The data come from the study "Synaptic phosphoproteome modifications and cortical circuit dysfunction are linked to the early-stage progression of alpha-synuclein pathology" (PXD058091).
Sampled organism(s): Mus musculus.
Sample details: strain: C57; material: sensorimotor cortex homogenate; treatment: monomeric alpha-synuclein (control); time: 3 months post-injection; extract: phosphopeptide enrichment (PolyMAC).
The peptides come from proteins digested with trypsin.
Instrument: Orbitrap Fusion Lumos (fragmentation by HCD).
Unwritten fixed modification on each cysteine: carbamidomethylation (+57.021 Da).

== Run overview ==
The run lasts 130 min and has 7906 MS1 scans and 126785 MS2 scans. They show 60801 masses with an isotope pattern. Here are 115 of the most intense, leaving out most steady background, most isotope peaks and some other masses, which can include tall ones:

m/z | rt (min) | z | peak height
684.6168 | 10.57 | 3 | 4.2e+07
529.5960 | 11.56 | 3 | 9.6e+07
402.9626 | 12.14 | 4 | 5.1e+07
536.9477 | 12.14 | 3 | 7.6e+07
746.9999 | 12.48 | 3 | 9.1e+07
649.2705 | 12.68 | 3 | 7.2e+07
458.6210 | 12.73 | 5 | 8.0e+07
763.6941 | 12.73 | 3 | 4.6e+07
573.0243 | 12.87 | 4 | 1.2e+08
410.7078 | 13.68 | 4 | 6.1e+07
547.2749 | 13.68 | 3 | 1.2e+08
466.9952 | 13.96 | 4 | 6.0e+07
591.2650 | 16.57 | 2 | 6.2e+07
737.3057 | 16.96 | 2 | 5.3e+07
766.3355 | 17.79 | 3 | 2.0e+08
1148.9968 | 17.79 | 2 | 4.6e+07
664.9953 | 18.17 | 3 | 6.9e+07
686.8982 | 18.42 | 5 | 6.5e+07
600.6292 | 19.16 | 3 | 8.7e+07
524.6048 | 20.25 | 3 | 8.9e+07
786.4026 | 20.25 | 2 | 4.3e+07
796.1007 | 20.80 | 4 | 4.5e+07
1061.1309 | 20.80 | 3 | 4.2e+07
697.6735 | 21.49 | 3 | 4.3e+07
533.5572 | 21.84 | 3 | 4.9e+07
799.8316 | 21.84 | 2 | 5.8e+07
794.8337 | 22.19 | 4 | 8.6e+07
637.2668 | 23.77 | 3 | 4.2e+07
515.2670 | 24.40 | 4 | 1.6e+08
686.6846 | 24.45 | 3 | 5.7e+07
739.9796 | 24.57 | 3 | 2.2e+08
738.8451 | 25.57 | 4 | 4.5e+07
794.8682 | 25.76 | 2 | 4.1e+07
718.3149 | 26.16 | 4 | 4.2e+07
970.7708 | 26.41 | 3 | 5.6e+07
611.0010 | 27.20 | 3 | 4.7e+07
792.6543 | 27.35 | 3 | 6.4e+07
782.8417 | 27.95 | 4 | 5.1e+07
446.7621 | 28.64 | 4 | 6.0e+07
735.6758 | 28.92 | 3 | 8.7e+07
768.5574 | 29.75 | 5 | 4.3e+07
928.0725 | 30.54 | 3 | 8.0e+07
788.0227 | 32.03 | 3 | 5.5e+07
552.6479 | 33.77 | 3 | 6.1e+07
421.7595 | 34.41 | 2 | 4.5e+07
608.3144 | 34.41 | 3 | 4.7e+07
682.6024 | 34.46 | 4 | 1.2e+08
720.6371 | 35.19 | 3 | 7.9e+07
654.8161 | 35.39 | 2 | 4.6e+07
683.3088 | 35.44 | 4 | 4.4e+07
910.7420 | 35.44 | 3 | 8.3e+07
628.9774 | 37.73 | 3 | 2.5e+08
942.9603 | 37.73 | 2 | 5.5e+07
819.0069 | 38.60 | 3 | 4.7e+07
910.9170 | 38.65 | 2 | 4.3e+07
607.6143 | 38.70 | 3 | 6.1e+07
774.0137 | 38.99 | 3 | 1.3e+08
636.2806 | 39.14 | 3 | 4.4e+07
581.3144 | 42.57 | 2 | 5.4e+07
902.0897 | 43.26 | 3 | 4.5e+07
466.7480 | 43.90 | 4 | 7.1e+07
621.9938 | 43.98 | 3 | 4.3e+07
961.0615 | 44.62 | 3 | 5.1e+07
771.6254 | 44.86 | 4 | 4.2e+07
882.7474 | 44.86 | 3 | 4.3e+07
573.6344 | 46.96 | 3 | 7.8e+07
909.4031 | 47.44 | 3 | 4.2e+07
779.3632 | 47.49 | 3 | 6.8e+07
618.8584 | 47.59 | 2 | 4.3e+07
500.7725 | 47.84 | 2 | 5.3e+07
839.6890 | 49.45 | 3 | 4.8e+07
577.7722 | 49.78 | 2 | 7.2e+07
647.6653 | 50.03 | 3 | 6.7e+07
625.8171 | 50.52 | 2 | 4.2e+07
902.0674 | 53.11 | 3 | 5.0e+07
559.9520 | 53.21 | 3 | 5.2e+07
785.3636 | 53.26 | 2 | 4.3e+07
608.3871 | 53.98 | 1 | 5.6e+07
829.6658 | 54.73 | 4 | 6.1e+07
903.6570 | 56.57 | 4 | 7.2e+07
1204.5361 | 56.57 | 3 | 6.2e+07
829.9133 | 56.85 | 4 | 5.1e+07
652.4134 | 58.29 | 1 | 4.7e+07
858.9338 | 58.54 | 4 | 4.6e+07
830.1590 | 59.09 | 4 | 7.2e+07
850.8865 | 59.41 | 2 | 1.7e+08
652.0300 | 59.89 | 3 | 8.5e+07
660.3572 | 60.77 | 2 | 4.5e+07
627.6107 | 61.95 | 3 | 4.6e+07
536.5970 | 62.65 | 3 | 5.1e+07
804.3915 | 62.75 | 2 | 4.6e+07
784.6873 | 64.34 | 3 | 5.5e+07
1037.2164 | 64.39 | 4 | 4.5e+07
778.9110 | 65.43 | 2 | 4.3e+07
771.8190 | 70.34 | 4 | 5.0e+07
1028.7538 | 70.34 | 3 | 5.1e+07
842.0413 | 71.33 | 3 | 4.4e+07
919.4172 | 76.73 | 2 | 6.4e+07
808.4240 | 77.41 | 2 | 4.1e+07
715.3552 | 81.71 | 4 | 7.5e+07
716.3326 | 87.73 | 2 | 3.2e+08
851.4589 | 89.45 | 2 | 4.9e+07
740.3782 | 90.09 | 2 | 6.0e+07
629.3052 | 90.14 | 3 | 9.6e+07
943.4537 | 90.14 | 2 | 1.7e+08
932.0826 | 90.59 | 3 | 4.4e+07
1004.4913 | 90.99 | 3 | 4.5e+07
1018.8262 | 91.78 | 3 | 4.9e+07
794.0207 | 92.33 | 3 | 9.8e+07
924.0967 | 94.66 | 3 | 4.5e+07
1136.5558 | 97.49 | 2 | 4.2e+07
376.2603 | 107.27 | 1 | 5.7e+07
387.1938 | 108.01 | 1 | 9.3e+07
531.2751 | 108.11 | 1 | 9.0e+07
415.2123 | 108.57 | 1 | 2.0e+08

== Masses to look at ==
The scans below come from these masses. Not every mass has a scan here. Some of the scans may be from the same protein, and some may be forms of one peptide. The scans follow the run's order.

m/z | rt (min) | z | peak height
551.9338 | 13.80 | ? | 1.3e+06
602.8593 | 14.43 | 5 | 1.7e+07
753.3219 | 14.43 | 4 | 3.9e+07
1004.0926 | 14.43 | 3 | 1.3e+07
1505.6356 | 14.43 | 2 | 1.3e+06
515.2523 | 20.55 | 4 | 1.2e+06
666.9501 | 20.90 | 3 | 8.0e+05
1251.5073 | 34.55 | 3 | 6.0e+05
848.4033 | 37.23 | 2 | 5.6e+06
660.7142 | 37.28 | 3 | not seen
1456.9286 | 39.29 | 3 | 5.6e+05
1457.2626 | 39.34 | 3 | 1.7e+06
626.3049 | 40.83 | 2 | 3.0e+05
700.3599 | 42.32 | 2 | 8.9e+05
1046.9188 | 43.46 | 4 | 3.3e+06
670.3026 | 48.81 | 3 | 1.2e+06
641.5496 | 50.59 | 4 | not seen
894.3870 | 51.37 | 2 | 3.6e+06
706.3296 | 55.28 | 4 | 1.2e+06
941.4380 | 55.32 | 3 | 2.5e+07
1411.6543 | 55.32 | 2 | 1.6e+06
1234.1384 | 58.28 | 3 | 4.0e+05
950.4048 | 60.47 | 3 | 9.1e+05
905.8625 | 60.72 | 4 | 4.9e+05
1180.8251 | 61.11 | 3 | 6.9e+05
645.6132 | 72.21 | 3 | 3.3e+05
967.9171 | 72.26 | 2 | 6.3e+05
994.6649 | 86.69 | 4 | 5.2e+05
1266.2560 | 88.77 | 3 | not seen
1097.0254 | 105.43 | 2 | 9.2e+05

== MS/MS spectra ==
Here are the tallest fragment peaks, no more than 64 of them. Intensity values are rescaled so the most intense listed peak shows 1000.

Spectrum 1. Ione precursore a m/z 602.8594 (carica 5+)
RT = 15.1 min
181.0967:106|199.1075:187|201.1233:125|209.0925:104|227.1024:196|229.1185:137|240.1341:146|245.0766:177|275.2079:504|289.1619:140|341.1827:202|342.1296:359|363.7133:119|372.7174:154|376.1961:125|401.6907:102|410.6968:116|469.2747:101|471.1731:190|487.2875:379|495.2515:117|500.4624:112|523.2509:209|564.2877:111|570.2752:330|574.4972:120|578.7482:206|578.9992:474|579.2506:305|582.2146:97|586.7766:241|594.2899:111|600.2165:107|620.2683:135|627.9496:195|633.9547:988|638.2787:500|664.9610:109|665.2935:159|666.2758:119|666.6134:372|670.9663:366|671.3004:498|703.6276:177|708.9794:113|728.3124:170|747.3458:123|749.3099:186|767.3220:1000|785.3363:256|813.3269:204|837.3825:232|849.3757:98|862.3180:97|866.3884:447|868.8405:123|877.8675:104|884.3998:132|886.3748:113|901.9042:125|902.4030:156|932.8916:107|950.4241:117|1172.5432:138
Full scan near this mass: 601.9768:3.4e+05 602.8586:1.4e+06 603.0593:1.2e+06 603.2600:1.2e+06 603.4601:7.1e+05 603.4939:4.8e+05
Sequences that fit:
  EGKPEDEVEPEDEEKS(ph)DEDEKPDKK	0.90
Source protein: Transcription elongation factor A protein-like 3 (Tceal3, Q8R0A5)
Interpreted peaks:
275.2079 y2
341.1827 internal-KPD
342.1296 internal-PED
363.7133 y6-H2O++
372.7174 y6++
469.2747 y4-H2O
471.1731 internal-PEDE
487.2875 y4
523.2509 b5-H2O
586.7766 y10-H3PO4++
600.2165 internal-PEDEE
620.2683 b11++
638.2787 b6-H2O
666.6134 y16+++
728.3124 internal-PEDEEK
767.3220 b7-H2O
785.3363 b7
837.3825 y14-H3PO4++
866.3884 b8-H2O
884.3998 b8
886.3748 y14++
901.9042 y15-H3PO4++
902.4030 y15-H3PO4++ isotope
950.4241 y16-H3PO4++
1172.5432 y10-H3PO4

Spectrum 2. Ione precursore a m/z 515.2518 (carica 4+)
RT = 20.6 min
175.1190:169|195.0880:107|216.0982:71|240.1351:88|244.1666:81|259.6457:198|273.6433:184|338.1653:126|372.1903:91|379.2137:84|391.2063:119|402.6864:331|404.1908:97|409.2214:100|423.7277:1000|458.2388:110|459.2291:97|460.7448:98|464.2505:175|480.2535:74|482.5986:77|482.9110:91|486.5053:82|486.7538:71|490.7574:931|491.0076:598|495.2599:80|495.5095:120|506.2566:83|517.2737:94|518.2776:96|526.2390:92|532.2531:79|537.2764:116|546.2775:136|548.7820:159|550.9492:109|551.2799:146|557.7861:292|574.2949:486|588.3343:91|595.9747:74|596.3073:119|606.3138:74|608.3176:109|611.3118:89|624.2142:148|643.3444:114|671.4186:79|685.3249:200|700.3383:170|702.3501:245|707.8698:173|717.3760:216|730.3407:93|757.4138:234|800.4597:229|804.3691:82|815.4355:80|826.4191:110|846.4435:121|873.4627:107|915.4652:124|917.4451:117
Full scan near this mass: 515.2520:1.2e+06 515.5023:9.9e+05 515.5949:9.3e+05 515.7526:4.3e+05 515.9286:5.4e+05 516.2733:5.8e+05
Sequences that fit:
  HGLTHEELKS(ph)PREPGYK	0.99
Source protein: Thyroid hormone receptor-associated protein 3 (Thrap3, Q569Z6)
Interpreted peaks:
195.0880 b2
273.6433 b5++
338.1653 b6++
391.2063 b4-H2O
402.6864 b7++
409.2214 b4
423.7277 y7++
458.2388 y8-H3PO4++
459.2291 b8++
464.2505 y4
480.2535 internal-PREP
490.7574 precursor-H3PO4++++
491.0076 precursor-H3PO4++++ isotope
532.2531 b13+++
537.2764 internal-PREPG
546.2775 b5
557.7861 b10-H3PO4++
606.3138 b11-H3PO4++
643.3444 y11-H3PO4++
700.3383 internal-PREPGY
707.8698 y12-H3PO4++
804.3691 b7
846.4435 y7
915.4652 y8-H3PO4
917.4451 b8
Further peaks fit a co-eluting peptide: TNEKEQLQGLNDR (3+, m/z 515.60): y1 175.1190, b2 216.0982, y3 404.1908, y4 517.2737, y5 574.2949, y6 702.3501, b6 730.3407, y7 815.4355

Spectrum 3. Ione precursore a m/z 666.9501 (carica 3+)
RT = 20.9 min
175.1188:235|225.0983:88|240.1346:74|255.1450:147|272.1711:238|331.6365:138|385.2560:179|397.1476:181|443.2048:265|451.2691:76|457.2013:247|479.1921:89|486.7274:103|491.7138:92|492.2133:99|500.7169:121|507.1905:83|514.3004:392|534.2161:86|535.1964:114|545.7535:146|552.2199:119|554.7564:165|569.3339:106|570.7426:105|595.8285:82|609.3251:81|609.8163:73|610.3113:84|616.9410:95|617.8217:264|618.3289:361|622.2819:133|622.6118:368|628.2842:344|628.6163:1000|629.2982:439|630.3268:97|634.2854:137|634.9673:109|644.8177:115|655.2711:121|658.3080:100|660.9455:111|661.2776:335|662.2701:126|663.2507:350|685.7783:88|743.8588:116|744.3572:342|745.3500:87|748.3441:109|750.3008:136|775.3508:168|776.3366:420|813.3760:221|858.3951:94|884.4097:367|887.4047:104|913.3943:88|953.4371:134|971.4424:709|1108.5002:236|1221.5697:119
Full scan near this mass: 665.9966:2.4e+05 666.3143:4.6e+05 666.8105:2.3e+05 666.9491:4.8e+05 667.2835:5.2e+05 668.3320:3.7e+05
Sequences that fit:
  QGGGDHQIHSAS(ph)DDEIPR	0.98
Source protein: BTB/POZ domain-containing protein 8 (Btbd8, D3YUB6)
Interpreted peaks:
175.1188 y1
225.0983 b3-H2O
255.1450 y2-NH3
272.1711 y2
331.6365 b7-H2O++
385.2560 y3
397.1476 b5-H2O
457.2013 b9-NH3++
500.7169 b10-NH3++
514.3004 y4
534.2161 b6-H2O
535.1964 b6-NH3
552.2199 b6
554.7564 y10-H3PO4++
634.2854 precursor-H3PO4+++
660.9455 precursor-H2O+++
661.2776 precursor-NH3+++
662.2701 b7-H2O
663.2507 b7-NH3
743.8588 y13-H3PO4++
744.3572 y6
775.3508 b8-H2O
776.3366 b8-NH3
813.3760 y7-H3PO4
858.3951 y16-H3PO4++
884.4097 y8-H3PO4
913.3943 b9-NH3
971.4424 y9-H3PO4
1108.5002 y10-H3PO4
1221.5697 y11-H3PO4

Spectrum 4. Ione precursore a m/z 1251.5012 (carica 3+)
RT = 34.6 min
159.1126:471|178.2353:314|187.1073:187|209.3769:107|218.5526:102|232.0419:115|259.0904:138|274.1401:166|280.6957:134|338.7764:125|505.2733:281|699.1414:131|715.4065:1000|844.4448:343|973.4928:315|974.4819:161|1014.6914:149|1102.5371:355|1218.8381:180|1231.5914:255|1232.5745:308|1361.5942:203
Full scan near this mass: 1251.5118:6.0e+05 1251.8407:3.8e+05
Sequences that fit:
  SVSETS(ph)EDKKDEESDEEEEEEEEEEPLGATTR at M+1	0.35
  SVSETSEDKKDEES(ph)DEEEEEEEEEEPLGATTR at M+1	0.30
  SVSET(ph)SEDKKDEESDEEEEEEEEEEPLGATTR at M+1	0.15
  SVS(ph)ETSEDKKDEESDEEEEEEEEEEPLGATTR at M+1	0.05
Source protein: Biorientation of chromosomes in cell division protein 1-like 1 (Bod1l, E9Q6J5)
Interpreted peaks for the first candidate:
159.1126 a2
187.1073 b2
259.0904 internal-EE
274.1401 b3
505.2733 y5
715.4065 y7
844.4448 y8
973.4928 y9
1102.5371 y10
1231.5914 y11

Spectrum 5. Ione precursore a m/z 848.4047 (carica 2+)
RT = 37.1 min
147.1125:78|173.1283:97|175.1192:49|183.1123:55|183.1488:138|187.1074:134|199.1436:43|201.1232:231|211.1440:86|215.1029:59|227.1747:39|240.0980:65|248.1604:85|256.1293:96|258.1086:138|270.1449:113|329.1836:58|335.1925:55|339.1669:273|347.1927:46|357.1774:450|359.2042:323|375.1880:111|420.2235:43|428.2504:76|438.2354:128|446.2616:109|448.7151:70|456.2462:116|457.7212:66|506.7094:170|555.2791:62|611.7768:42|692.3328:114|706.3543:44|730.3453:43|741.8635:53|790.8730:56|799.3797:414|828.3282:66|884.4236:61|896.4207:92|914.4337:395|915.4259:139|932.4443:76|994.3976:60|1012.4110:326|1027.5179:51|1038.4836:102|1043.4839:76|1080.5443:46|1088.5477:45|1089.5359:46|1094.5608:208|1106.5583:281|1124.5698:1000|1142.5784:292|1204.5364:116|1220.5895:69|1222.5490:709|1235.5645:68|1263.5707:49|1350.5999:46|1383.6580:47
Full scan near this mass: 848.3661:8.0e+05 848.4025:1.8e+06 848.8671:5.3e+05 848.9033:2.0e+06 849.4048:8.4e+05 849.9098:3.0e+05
Sequences that fit:
  VTSSVPLPSGGTSS(ph)PSR	0.75
  VTSSVPLPSGGTS(ph)SPSR	0.10
  VTSSVPLPSGGT(ph)SSPSR	0.10
Source protein: Sorting nexin-17 (Snx17, Q8BVL3)
Interpreted peaks for the first candidate:
173.1283 a2
175.1192 y1
183.1123 b2-H2O
183.1488 internal-PL-CO
187.1074 internal-SV
201.1232 b2
211.1440 internal-PL
270.1449 b3-H2O
347.1927 a4
357.1774 b4-H2O
359.2042 y3
375.1880 b4
456.2462 b5-H2O
457.7212 y10-H3PO4++
506.7094 y10++
611.7768 y12++
730.3453 y8-H3PO4
828.3282 y8
914.4337 y10-H3PO4
994.3976 y10-H2O
1012.4110 y10
1027.5179 y11-H3PO4
1124.5698 y12-H3PO4
1204.5364 y12-H2O
1222.5490 y12

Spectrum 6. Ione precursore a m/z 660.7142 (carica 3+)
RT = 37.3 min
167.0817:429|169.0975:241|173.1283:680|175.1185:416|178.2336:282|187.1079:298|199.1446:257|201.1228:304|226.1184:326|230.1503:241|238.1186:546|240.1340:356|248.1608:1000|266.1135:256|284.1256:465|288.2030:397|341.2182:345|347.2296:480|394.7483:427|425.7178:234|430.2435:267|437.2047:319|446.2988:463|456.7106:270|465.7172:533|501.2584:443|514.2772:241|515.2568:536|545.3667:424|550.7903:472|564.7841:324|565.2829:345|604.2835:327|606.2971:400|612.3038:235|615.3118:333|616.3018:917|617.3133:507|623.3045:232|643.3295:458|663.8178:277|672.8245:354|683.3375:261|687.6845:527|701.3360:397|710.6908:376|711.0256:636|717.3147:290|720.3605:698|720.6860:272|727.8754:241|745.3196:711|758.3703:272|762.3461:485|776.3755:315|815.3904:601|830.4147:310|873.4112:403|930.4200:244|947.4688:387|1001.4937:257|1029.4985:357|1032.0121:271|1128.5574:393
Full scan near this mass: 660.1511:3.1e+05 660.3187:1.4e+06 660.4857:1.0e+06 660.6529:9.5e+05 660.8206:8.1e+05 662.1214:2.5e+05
Sequences that fit: unassigned

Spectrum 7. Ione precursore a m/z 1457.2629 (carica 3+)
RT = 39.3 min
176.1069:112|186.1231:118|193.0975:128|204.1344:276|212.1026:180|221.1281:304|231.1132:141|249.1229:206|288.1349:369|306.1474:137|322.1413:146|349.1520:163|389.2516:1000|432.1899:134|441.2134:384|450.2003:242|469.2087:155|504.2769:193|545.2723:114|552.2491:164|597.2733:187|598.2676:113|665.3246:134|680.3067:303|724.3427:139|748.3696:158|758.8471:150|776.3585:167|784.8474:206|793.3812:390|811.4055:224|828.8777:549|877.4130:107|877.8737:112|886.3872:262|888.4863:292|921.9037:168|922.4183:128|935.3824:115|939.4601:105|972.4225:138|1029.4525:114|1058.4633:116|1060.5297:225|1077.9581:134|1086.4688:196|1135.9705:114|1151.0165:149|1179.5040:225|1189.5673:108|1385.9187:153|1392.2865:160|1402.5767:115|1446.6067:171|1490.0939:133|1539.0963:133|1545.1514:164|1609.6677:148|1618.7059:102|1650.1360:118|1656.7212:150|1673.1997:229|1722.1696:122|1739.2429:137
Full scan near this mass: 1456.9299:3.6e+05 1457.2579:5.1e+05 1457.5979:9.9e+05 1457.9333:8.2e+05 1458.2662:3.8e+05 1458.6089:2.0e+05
Sequences that fit:
  FTGYQTIQQQSSSETEGEGGNTADAS(ph)S(ph)EEEGDRVEDGKGK at M+1	0.80
  other	0.20
Source protein: Hepatoma-derived growth factor-related protein 3 (Hdgfl3, Q9JMG7), if the peptide is right
Interpreted peaks:
186.1231 y2-H2O
204.1344 y2
221.1281 a2
231.1132 b2-H2O
249.1229 b2
288.1349 b3-H2O
306.1474 b3
322.1413 internal-TGY
349.1520 internal-GYQ
389.2516 y4
441.2134 a4
450.2003 internal-TGYQ
469.2087 b4
504.2769 y5
597.2733 b5
680.3067 b6-H2O
724.3427 y13++
758.8471 y14-H3PO4++
793.3812 b7-H2O
811.4055 b7
877.8737 y16-H3PO4++
888.4863 y8
922.4183 b8-NH3
935.3824 y17-H3PO4++
939.4601 b8
1060.5297 y10
1189.5673 y11

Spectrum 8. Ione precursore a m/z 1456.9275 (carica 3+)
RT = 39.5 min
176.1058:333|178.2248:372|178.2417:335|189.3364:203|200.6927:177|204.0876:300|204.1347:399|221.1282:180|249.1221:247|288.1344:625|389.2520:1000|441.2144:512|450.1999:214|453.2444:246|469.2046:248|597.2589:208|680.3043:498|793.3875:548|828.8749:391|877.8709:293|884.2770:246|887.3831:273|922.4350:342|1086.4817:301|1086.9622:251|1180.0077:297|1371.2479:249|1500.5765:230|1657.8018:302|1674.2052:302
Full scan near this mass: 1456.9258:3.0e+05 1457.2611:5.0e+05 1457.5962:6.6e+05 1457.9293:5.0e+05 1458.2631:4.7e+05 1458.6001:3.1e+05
Sequences that fit: no confident match

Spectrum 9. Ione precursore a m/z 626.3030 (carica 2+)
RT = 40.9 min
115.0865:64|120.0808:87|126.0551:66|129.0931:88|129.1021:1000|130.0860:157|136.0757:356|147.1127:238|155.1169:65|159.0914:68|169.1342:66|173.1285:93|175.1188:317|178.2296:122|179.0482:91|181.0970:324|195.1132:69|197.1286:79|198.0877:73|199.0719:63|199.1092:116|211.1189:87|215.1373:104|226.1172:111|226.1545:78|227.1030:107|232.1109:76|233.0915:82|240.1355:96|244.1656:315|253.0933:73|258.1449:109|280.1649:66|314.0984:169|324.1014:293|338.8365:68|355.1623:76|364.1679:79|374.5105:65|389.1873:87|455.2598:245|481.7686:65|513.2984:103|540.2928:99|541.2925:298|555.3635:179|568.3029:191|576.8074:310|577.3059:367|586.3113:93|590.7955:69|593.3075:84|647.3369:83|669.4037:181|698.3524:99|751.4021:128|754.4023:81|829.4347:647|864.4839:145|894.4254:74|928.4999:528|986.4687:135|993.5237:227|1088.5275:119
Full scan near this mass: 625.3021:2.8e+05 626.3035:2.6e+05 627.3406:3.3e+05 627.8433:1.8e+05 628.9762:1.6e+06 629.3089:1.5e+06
Sequences that fit:
  YCVCNPALVR	0.99
Source protein: IQ motif and SEC7 domain-containing protein 2 (Iqsec2, Q5DU25)
Interpreted peaks:
136.0757 imm. Y
175.1188 y1
324.1014 b2
555.3635 y5
669.4037 y6
829.4347 y7
928.4999 y8
1088.5275 y9

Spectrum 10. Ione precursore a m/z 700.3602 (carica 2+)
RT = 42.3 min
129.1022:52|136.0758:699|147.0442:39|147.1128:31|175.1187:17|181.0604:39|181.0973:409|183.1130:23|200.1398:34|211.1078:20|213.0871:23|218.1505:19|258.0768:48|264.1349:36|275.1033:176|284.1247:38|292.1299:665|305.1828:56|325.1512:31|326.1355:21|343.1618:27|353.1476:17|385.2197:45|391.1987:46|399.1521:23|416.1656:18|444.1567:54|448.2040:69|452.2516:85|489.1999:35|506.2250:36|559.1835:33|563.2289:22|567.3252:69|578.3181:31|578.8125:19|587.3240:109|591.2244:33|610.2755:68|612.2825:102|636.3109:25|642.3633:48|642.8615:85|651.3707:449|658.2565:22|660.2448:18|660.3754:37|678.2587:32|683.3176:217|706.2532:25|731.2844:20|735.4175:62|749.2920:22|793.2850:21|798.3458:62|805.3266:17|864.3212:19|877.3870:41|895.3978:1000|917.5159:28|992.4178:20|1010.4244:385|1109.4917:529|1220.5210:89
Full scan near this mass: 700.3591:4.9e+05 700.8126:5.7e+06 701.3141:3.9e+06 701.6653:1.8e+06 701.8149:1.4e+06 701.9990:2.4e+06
Sequences that fit:
  RIDIS(ph)PSTFRK	0.90
Source protein: Thyroid hormone receptor-associated protein 3 (Thrap3, Q569Z6)
Interpreted peaks:
129.1022 y1-H2O
147.1128 y1
385.2197 b3
567.3252 b5-H3PO4
578.3181 b10-H3PO4++
651.3707 precursor-H3PO4++
735.4175 y6
917.5159 y8-H3PO4
Further peaks fit a co-eluting peptide: YQVDPDACFSAK (2+, m/z 700.81): y2 218.1505, b2 292.1299, y3 305.1828, b3 391.1987, y4 452.2516, b4 506.2250, y5 612.2825, y6 683.3176, y7 798.3458, y8 895.3978, y9 1010.4244, y10 1109.4917

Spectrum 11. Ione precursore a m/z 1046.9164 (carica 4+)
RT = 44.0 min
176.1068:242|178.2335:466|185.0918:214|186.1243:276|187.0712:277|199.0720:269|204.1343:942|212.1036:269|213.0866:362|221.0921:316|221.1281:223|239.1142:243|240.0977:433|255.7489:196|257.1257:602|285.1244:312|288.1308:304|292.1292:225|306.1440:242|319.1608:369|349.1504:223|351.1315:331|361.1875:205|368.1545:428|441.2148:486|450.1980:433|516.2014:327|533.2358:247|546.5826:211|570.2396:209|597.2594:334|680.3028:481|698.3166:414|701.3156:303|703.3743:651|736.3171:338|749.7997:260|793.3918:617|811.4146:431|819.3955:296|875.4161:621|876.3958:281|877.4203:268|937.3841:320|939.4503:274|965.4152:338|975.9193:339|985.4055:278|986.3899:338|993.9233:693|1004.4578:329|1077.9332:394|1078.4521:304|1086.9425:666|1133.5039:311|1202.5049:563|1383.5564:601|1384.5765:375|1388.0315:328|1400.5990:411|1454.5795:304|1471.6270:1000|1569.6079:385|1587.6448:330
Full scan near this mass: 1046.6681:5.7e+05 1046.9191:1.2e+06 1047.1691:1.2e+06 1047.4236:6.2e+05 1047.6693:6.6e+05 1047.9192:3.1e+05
Sequences that fit:
  FTGYQTIQQQSSSETEGEGGNTADAS(ph)S(ph)EEEGDRVEDGK at M+1	0.15
  FTGYQTIQQQS(ph)SS(ph)ETEGEGGNTADASSEEEGDRVEDGK at M+1	0.05
  FTGYQTIQQQS(ph)S(ph)SETEGEGGNTADASSEEEGDRVEDGK at M+1	0.05
  FTGYQTIQQQSS(ph)S(ph)ETEGEGGNTADASSEEEGDRVEDGK at M+1	0.05
  other	0.70
Source protein: Hepatoma-derived growth factor-related protein 3 (Hdgfl3, Q9JMG7), if the peptide is right
Interpreted peaks for the first candidate:
186.1243 y2-H2O
204.1343 y2
221.1281 a2
288.1308 b3-H2O
306.1440 b3
319.1608 y3
349.1504 internal-GYQ
450.1980 internal-TGYQ
597.2594 b5
680.3028 b6-H2O
698.3166 b6
703.3743 y6
749.7997 y13-H3PO4++
793.3918 b7-H2O
811.4146 b7
875.4161 y8
939.4503 b8
1004.4578 y9
1133.5039 y10
1569.6079 y14-H3PO4

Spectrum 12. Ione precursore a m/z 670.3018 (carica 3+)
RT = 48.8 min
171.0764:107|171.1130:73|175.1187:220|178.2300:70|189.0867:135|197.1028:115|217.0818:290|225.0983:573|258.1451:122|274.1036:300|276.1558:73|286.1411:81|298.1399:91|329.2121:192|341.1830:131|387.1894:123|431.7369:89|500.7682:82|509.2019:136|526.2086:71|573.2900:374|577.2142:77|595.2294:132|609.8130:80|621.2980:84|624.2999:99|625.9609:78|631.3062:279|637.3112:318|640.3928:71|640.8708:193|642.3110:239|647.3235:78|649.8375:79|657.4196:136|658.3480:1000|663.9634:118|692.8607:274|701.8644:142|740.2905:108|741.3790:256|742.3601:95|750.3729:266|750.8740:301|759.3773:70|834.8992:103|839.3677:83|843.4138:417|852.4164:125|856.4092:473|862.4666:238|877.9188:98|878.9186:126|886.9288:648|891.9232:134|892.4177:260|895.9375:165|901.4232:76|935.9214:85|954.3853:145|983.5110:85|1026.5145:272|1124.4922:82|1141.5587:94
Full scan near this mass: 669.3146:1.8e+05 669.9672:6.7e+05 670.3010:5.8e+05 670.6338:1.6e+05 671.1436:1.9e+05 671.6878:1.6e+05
Sequences that fit:
  HSWDS(ph)PAFNNDVVQRR at M+1	0.99
Source protein: IQ motif and SEC7 domain-containing protein 2 (Iqsec2, Q5DU25)
Interpreted peaks:
175.1187 y1
197.1028 a2
225.0983 b2
329.2121 y5++
500.7682 y8++
526.2086 b4
595.2294 b5-H3PO4
609.8130 y10++
637.3112 precursor-H3PO4+++
640.3928 y5-NH3
649.8375 y11-NH3++
657.4196 y5
658.3480 y11++
663.9634 precursor-H2O+++
692.8607 y12-H3PO4++
750.3729 y13-H3PO4++
750.8740 y13-H3PO4++ isotope
843.4138 y14-H3PO4++
886.9288 y15-H3PO4++
935.9214 y15++
983.5110 y8-NH3

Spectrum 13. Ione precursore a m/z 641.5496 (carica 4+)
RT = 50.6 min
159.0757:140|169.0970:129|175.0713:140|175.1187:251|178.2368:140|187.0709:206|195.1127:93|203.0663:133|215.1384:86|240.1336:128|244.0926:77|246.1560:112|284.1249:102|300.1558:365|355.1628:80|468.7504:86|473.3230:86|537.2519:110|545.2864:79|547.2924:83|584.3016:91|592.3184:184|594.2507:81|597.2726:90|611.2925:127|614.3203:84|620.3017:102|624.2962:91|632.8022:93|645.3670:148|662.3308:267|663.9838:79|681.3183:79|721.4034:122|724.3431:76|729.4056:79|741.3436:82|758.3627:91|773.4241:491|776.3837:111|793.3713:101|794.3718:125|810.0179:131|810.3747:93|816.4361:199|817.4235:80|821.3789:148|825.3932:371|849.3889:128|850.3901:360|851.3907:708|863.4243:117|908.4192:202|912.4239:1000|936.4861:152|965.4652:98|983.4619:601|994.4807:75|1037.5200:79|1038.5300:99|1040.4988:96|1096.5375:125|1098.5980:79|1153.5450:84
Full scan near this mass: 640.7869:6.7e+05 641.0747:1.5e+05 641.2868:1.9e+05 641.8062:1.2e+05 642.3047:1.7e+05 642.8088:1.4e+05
Sequences that fit:
  DSVN(deam)GTLARS(ph)SLEDTYGAGDGLKR	0.70
  DSVNGTLARSS(ph)LEDTYGAGDGLKR at M+1	0.10
  DSVNGTLARS(ph)SLEDTYGAGDGLKR at M+1	0.05
  other	0.15
Source protein: IQ motif and SEC7 domain-containing protein 2 (Iqsec2, Q5DU25)
Interpreted peaks for the first candidate:
175.0713 a2
175.1187 y1
203.0663 b2
284.1249 b3-H2O
468.7504 y9++
473.3230 y4
632.8022 y12-NH3++
645.3670 y6
741.3436 b8-H2O
773.4241 y8
936.4861 y9

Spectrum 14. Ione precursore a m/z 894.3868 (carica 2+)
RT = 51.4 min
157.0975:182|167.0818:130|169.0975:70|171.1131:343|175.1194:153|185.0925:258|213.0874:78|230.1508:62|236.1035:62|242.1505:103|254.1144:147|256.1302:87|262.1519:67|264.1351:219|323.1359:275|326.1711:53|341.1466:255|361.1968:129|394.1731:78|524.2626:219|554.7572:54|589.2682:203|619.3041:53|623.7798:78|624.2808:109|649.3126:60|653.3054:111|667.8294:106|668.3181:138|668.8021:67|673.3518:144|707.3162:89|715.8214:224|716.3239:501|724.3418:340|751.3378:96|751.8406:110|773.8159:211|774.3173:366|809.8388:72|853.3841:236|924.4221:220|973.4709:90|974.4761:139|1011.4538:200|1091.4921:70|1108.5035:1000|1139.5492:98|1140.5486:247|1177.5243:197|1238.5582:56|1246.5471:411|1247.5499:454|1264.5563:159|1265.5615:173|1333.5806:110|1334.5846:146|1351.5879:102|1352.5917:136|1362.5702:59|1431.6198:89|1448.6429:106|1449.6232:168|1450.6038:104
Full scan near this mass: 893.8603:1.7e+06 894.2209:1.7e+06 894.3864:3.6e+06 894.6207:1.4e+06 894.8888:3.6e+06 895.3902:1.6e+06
Sequences that fit:
  VAAPSSS(ph)PSAEAEYWR	0.98
Source protein: Brefeldin A-inhibited guanine nucleotide-exchange protein 3 (Arfgef3, Q3UGY8)
Interpreted peaks:
171.1131 b2
175.1194 y1
242.1505 b3
256.1302 internal-APS
361.1968 y2
524.2626 y3
554.7572 y9++
589.2682 y10-H3PO4++
653.3054 y4
707.3162 y5-NH3
724.3418 y5
773.8159 y13++
774.3173 y13++ isotope
853.3841 y6
924.4221 y7
1011.4538 y8
1108.5035 y9
1177.5243 y10-H3PO4
1264.5563 y11-H3PO4
1265.5615 y11-H3PO4 isotope
1351.5879 y12-H3PO4
1352.5917 y12-H3PO4 isotope
1448.6429 y13-H3PO4

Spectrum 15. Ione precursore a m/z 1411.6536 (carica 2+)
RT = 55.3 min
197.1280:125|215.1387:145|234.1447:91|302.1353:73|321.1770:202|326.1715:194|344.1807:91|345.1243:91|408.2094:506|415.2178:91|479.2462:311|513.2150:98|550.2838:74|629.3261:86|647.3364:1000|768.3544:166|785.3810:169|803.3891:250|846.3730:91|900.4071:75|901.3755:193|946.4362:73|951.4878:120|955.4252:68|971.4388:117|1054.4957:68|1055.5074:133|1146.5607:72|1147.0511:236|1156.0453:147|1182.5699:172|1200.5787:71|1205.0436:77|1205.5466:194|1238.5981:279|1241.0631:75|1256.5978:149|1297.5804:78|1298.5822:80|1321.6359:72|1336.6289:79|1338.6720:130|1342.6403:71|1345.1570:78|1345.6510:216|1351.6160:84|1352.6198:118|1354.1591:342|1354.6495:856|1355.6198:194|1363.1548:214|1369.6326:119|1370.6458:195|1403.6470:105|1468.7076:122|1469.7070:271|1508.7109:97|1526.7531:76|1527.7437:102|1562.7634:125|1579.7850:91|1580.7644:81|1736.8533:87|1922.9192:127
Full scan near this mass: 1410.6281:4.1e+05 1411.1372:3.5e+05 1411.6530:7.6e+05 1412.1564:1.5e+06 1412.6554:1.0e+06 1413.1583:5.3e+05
Sequences that fit:
  LTEAPSCSVSISHVGPIADSS(ph)PAASSSK	0.85
  LTEAPSCSVSISHVGPIADS(ph)SPAASSSK	0.10
Source protein: PHD finger protein 24 (Phf24, Q80TL4)
Interpreted peaks for the first candidate:
197.1280 b2-H2O
215.1387 b2
234.1447 y2
302.1353 internal-TEA
321.1770 y3
326.1715 b3-H2O
344.1807 b3
345.1243 internal-PSC
408.2094 y4
415.2178 b4
479.2462 y5
550.2838 y6
629.3261 y7-H2O
647.3364 y7
803.3891 y9-H3PO4
846.3730 b8
901.3755 y9
1256.5978 y14-H3PO4
1297.5804 y13
1298.5822 y13 isotope
1351.6160 b13-H2O
1352.6198 b13-H2O isotope
1369.6326 b13
1370.6458 b13 isotope
1468.7076 b14
1579.7850 y17-H3PO4

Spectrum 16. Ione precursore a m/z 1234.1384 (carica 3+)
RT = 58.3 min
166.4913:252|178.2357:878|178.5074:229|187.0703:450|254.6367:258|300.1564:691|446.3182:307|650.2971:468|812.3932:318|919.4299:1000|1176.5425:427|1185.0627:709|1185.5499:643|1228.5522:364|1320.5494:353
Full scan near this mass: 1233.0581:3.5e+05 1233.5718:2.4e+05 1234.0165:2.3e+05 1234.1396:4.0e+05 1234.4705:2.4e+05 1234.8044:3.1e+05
Sequences that fit:
  EGILADCEKETCS(ph)PVS(ph)EGEEFSS(ph)PATNTCGAK	0.20
  EGILADCEKETCS(ph)PVSEGEEFS(ph)S(ph)PATNTCGAK	0.15
  EGILADCEKET(ph)CS(ph)PVSEGEEFSS(ph)PATNTCGAK	0.05
  EGILADCEKETCS(ph)PVS(ph)EGEEFS(ph)SPATNTCGAK	0.05
  other	0.55
Source protein: Solute carrier family 7 member 14 (Slc7a14, Q8BXR1), if the peptide is right
Interpreted peaks for the first candidate:
187.0703 b2
300.1564 b3
650.2971 y6
919.4299 y9
1228.5522 b11-H2O
1320.5494 y12

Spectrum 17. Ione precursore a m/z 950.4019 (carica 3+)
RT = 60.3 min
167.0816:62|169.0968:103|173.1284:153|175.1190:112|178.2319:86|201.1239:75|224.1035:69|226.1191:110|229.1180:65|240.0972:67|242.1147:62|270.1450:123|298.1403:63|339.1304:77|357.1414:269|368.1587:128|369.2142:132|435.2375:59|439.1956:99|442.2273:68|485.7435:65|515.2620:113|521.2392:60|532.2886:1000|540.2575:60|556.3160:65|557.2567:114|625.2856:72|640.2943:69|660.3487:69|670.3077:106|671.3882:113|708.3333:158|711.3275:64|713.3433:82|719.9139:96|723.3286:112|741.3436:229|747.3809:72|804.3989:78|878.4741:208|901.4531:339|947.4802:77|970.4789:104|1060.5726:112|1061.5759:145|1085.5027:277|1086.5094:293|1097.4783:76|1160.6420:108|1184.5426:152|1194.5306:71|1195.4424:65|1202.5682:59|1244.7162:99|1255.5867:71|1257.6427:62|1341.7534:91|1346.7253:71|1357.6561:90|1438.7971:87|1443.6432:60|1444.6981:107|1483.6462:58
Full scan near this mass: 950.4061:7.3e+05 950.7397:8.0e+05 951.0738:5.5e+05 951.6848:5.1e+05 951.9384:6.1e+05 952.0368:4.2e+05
Sequences that fit:
  TVS(ph)VEGDAPGSDLSTAVDS(ph)PGSQPPYR	0.65
  TVSVEGDAPGS(ph)DLSTAVDS(ph)PGSQPPYR	0.15
  TVSVEGDAPGSDLS(ph)TAVDS(ph)PGSQPPYR	0.10
  TVSVEGDAPGSDLST(ph)AVDS(ph)PGSQPPYR	0.05
Source protein: a variant or close relative of IQ motif and SEC7 domain-containing protein 2 (Iqsec2, Q5DU25)
Interpreted peaks for the first candidate:
169.0968 internal-AP
173.1284 a2
175.1190 y1
201.1239 b2
224.1035 internal-PGS-H2O
226.1191 internal-QP
229.1180 internal-VE
242.1147 internal-PGS
270.1450 b3-H3PO4
357.1414 internal-PGSD
369.2142 b4-H3PO4
435.2375 y3
442.2273 y8-H2O++
485.7435 y9-H3PO4++
515.2620 y4-NH3
532.2886 y4
557.2567 internal-PGSDLS
660.3487 y5
670.3077 b7-H3PO4
741.3436 b8-H3PO4
747.3809 y6
804.3989 y7
901.4531 y8
970.4789 y9-H3PO4
1085.5027 y10-H3PO4
1086.5094 y10-H3PO4 isotope
1097.4783 b12-H3PO4
1195.4424 b12

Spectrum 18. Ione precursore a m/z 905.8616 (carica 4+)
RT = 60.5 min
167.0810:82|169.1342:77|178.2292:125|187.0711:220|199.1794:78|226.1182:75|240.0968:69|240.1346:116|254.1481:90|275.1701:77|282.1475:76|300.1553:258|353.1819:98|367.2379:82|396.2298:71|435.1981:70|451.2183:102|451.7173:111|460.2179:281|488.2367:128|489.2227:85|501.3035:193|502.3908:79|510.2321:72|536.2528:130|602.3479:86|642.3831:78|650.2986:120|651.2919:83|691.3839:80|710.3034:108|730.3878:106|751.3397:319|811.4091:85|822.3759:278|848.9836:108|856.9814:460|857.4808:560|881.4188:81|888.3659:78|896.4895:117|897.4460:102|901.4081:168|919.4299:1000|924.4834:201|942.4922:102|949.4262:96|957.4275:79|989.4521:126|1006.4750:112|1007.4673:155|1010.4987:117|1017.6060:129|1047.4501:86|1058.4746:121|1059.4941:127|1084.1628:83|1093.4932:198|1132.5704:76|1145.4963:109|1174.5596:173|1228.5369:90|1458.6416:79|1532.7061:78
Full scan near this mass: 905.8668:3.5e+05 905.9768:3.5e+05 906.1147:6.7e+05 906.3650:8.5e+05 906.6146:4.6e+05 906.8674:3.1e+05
Sequences that fit:
  EGILADCEKETCS(ph)PVS(ph)EGEEFSSPATNTCGAK	0.45
  EGILADCEKET(ph)CS(ph)PVSEGEEFSSPATNTCGAK	0.35
  EGILADCEKET(ph)CSPVS(ph)EGEEFSSPATNTCGAK	0.05
Source protein: Solute carrier family 7 member 14 (Slc7a14, Q8BXR1)
Interpreted peaks for the first candidate:
187.0711 b2
275.1701 y3
282.1475 b3-H2O
300.1553 b3
435.1981 y4
451.2183 y9-H2O++
451.7173 y9-H2O++ isotope
460.2179 y9++
488.2367 internal-EKET
536.2528 y5
650.2986 y6
751.3397 y7
822.3759 y8
888.3659 b8
901.4081 y9-H2O
919.4299 y9
1006.4750 y10
1093.4932 y11
1145.4963 b10
1228.5369 b11-H2O

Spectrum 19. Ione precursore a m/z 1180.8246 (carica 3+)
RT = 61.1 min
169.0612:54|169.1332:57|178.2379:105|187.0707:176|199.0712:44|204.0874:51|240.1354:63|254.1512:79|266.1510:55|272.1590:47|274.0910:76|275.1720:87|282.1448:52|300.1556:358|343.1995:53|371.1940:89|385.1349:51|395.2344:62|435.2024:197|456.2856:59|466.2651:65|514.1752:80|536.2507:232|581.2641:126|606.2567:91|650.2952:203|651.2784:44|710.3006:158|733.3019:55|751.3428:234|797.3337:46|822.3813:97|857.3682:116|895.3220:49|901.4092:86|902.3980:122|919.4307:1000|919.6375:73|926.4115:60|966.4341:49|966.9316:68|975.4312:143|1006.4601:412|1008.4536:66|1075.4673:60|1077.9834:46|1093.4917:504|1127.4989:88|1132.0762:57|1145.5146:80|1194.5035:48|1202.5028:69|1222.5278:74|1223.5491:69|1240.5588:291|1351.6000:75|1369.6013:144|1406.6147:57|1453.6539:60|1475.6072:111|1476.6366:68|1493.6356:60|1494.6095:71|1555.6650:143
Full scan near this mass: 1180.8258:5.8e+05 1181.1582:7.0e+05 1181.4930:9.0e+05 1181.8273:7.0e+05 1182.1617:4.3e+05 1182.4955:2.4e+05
Sequences that fit:
  EGILADCEKETCSPVS(ph)EGEEFSSPATNTCGAK	0.85
  EGILADCEKETCS(ph)PVSEGEEFSSPATNTCGAK	0.10
Source protein: Solute carrier family 7 member 14 (Slc7a14, Q8BXR1)
Interpreted peaks for the first candidate:
169.0612 b2-H2O
187.0707 b2
272.1590 a3
275.1720 y3
282.1448 b3-H2O
300.1556 b3
395.2344 b4-H2O
435.2024 y4
466.2651 b5-H2O
536.2507 y5
650.2952 y6
751.3428 y7
822.3813 y8
901.4092 y9-H2O
902.3980 y9-NH3
919.4307 y9
975.4312 y19-H3PO4++
1006.4601 y10
1075.4673 y11-H2O
1093.4917 y11
1127.4989 b10-H2O
1145.5146 b10
1223.5491 y12-NH3
1240.5588 y12
1351.6000 y13-H2O
1369.6013 y13
1406.6147 b12
1475.6072 b13-H2O
1493.6356 b13
1494.6095 b27-NH3++
1555.6650 y15

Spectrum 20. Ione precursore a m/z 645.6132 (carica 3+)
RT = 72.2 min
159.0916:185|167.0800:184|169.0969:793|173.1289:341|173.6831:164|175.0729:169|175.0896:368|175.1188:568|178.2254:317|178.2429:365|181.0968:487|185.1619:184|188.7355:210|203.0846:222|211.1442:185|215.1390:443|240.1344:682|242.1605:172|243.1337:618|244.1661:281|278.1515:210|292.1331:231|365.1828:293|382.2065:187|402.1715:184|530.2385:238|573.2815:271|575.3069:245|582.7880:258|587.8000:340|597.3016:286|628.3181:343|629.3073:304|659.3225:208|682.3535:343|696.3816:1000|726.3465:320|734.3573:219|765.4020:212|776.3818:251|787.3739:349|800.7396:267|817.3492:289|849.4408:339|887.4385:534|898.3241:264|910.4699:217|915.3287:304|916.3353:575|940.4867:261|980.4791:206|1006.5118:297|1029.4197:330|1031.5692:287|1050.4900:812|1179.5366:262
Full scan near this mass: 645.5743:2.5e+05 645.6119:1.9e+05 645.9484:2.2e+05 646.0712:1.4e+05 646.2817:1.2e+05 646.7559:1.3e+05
Sequences that fit:
  AMAQQVFMLDTQCS(ph)PK	0.85
  other	0.15
Source protein: Brefeldin A-inhibited guanine nucleotide-exchange protein 3 (Arfgef3, Q3UGY8)
Interpreted peaks:
175.0896 a2
203.0846 b2
244.1661 y2
530.2385 b5
629.3073 b6
776.3818 b7
817.3492 y7-H3PO4
915.3287 y7

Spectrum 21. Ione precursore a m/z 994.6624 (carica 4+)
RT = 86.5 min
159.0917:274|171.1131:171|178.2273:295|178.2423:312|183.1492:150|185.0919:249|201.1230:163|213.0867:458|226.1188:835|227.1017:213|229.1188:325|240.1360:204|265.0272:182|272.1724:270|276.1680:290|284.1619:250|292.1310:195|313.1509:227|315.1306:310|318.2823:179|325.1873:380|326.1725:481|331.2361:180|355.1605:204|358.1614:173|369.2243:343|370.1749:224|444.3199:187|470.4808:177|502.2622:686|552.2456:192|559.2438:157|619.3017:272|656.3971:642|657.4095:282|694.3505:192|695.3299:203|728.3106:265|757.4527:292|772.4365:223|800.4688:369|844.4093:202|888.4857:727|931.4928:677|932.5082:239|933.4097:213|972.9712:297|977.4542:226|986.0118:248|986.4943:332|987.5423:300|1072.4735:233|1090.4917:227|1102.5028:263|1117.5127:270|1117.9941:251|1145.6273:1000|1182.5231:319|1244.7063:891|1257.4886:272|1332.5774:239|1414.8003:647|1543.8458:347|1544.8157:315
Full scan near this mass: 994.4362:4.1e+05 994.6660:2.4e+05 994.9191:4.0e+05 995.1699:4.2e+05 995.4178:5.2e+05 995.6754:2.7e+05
Sequences that fit:
  IDEPNT(ph)PYHNMIGDDEDAYSDSEGNEVMTPDILAK	0.35
  IDEPNTPY(ph)HNMIGDDEDAYSDSEGNEVMTPDILAK	0.10
  IDEPNTPYHNMIGDDEDAY(ph)SDSEGNEVMTPDILAK	0.05
  other	0.50
Source protein: Protein phosphatase inhibitor 2 (Ppp1r2, Q9DCL8), if the peptide is right
Interpreted peaks for the first candidate:
201.1230 a2
229.1188 b2
331.2361 y3
358.1614 b3
444.3199 y4
656.3971 y6
757.4527 y7
844.4093 y16-H2O++
888.4857 y8
987.5423 y9

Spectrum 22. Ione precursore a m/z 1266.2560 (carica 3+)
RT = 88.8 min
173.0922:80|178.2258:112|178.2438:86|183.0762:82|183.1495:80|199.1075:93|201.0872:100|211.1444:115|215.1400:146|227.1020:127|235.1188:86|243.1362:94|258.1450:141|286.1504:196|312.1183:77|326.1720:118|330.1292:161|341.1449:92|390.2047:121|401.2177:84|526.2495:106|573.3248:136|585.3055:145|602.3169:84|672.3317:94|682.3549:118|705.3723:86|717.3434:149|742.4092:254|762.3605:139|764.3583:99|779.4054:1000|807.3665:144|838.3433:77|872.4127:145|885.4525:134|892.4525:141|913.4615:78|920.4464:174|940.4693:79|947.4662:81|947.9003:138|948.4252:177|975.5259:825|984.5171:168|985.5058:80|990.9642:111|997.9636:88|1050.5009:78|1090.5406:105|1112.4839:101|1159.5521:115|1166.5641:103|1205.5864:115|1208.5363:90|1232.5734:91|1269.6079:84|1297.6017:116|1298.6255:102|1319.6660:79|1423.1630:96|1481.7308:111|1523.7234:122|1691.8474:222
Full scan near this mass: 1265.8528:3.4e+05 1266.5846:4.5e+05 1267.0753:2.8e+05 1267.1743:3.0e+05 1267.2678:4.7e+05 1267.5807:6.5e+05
Sequences that fit:
  RES(ph)KEQQEDSSATSFSDLPLYLDDPVPPPSPER	0.70
  other	0.30
Source protein: IQ motif and SEC7 domain-containing protein 2 (Iqsec2, Q5DU25), if the peptide is right
Interpreted peaks:
286.1504 b2
326.1720 internal-DLP
390.2047 y7++
401.2177 y3
585.3055 y5
602.3169 internal-PLYLD
682.3549 y6
717.3434 internal-PLYLDD
779.4054 y7
838.3433 b6
947.9003 b17-H3PO4++
975.5259 y9
1090.5406 y10
1112.4839 b9-H3PO4
1205.5864 y11
1481.7308 y13
1691.8474 y15

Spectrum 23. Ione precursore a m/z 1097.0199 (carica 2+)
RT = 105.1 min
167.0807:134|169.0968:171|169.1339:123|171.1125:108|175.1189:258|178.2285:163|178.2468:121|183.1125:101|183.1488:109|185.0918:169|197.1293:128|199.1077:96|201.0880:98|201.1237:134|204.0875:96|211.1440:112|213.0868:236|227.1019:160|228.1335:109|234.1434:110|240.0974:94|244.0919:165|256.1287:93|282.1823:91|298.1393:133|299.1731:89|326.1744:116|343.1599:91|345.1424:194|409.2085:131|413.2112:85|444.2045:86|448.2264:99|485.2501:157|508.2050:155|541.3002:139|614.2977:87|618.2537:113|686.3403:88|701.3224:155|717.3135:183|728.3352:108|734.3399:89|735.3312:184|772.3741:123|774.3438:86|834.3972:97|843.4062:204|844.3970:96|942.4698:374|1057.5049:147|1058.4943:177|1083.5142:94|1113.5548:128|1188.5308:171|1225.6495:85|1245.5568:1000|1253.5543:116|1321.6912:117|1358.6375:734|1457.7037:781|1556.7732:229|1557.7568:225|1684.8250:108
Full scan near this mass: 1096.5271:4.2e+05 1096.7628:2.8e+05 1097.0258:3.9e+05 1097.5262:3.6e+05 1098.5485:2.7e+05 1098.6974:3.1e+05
Sequences that fit:
  AGYTDQVVIGMDVAASEFYR at M+1	0.90
Source protein: Alpha-enolase (Eno1, P17182)
Interpreted peaks:
171.1125 internal-IG
175.1189 y1
228.1335 internal-QV
244.0919 internal-DQ
343.1599 internal-DQV
345.1424 internal-TDQ
485.2501 y3
508.2050 b5
614.2977 y4
618.2537 b6-H2O
701.3224 y5
717.3135 b7-H2O
735.3312 b7
772.3741 y6
834.3972 b8
843.4062 y7
942.4698 y8
1057.5049 y9
1188.5308 y10
1245.5568 y11
1358.6375 y12
1457.7037 y13
1556.7732 y14
1684.8250 y15

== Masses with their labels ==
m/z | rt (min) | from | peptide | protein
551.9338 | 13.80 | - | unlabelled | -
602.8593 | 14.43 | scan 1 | EGKPEDEVEPEDEEKS(ph)DEDEKPDKK | Tceal3
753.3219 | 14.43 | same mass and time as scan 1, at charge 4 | EGKPEDEVEPEDEEKS(ph)DEDEKPDKK | Tceal3
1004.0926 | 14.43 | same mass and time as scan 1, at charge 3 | EGKPEDEVEPEDEEKS(ph)DEDEKPDKK | Tceal3
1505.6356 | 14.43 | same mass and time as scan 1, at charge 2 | EGKPEDEVEPEDEEKS(ph)DEDEKPDKK | Tceal3
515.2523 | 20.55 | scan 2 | HGLTHEELKS(ph)PREPGYK | Thrap3
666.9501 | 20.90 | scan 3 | QGGGDHQIHSAS(ph)DDEIPR | Btbd8
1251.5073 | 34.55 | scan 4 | SVSETS(ph)EDKKDEESDEEEEEEEEEEPLGATTR at M+1 (site uncertain) | Bod1l
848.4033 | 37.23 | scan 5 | VTSSVPLPSGGTSS(ph)PSR (site uncertain) | Snx17
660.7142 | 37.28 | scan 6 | unlabelled | -
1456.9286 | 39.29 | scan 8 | unlabelled | -
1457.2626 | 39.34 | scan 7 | FTGYQTIQQQSSSETEGEGGNTADAS(ph)S(ph)EEEGDRVEDGKGK at M+1 (uncertain) | Hdgfl3, if the peptide is right
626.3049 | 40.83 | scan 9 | YCVCNPALVR | Iqsec2
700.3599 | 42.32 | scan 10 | RIDIS(ph)PSTFRK | Thrap3
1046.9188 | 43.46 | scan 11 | FTGYQTIQQQSSSETEGEGGNTADAS(ph)S(ph)EEEGDRVEDGK at M+1 (only a guess) | Hdgfl3, if the peptide is right
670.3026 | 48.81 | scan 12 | HSWDS(ph)PAFNNDVVQRR at M+1 | Iqsec2
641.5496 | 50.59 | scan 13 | DSVN(deam)GTLARS(ph)SLEDTYGAGDGLKR (modification uncertain) | Iqsec2
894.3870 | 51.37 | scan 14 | VAAPSSS(ph)PSAEAEYWR | Arfgef3
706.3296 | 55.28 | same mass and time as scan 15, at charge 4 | LTEAPSCSVSISHVGPIADSS(ph)PAASSSK (site uncertain) | Phf24
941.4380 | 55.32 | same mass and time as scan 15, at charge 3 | LTEAPSCSVSISHVGPIADSS(ph)PAASSSK (site uncertain) | Phf24
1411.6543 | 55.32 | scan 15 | LTEAPSCSVSISHVGPIADSS(ph)PAASSSK (site uncertain) | Phf24
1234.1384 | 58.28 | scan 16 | EGILADCEKETCS(ph)PVS(ph)EGEEFSS(ph)PATNTCGAK (only a guess) | Slc7a14, if the peptide is right
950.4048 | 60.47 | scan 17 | TVS(ph)VEGDAPGSDLSTAVDS(ph)PGSQPPYR (site uncertain) | a variant or close relative of Iqsec2
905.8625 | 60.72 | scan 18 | EGILADCEKETCS(ph)PVS(ph)EGEEFSSPATNTCGAK (site uncertain) | Slc7a14
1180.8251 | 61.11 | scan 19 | EGILADCEKETCSPVS(ph)EGEEFSSPATNTCGAK (site uncertain) | Slc7a14
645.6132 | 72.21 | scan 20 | AMAQQVFMLDTQCS(ph)PK | Arfgef3
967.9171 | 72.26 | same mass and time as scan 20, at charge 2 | AMAQQVFMLDTQCS(ph)PK | Arfgef3
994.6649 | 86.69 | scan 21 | IDEPNT(ph)PYHNMIGDDEDAYSDSEGNEVMTPDILAK (only a guess) | Ppp1r2, if the peptide is right
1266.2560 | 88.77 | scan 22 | RES(ph)KEQQEDSSATSFSDLPLYLDDPVPPPSPER (uncertain) | Iqsec2, if the peptide is right
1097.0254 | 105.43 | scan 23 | AGYTDQVVIGMDVAASEFYR at M+1 | Eno1

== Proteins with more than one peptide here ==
- Scans 2 and 10: 2 peptides of Thyroid hormone receptor-associated protein 3 (Thrap3, Q569Z6). These scans cover residues 675-702 of its 951 residues.
- Scans 9, 12, 13 and 17: 4 peptides of IQ motif and SEC7 domain-containing protein 2 (Iqsec2, Q5DU25) or of its close relatives. Scan 22 may belong here too.
- Scans 14 and 20: 2 peptides of Brefeldin A-inhibited guanine nucleotide-exchange protein 3 (Arfgef3, Q3UGY8). These scans cover residues 1640-1655 and 1658-1673 of its 2170 residues.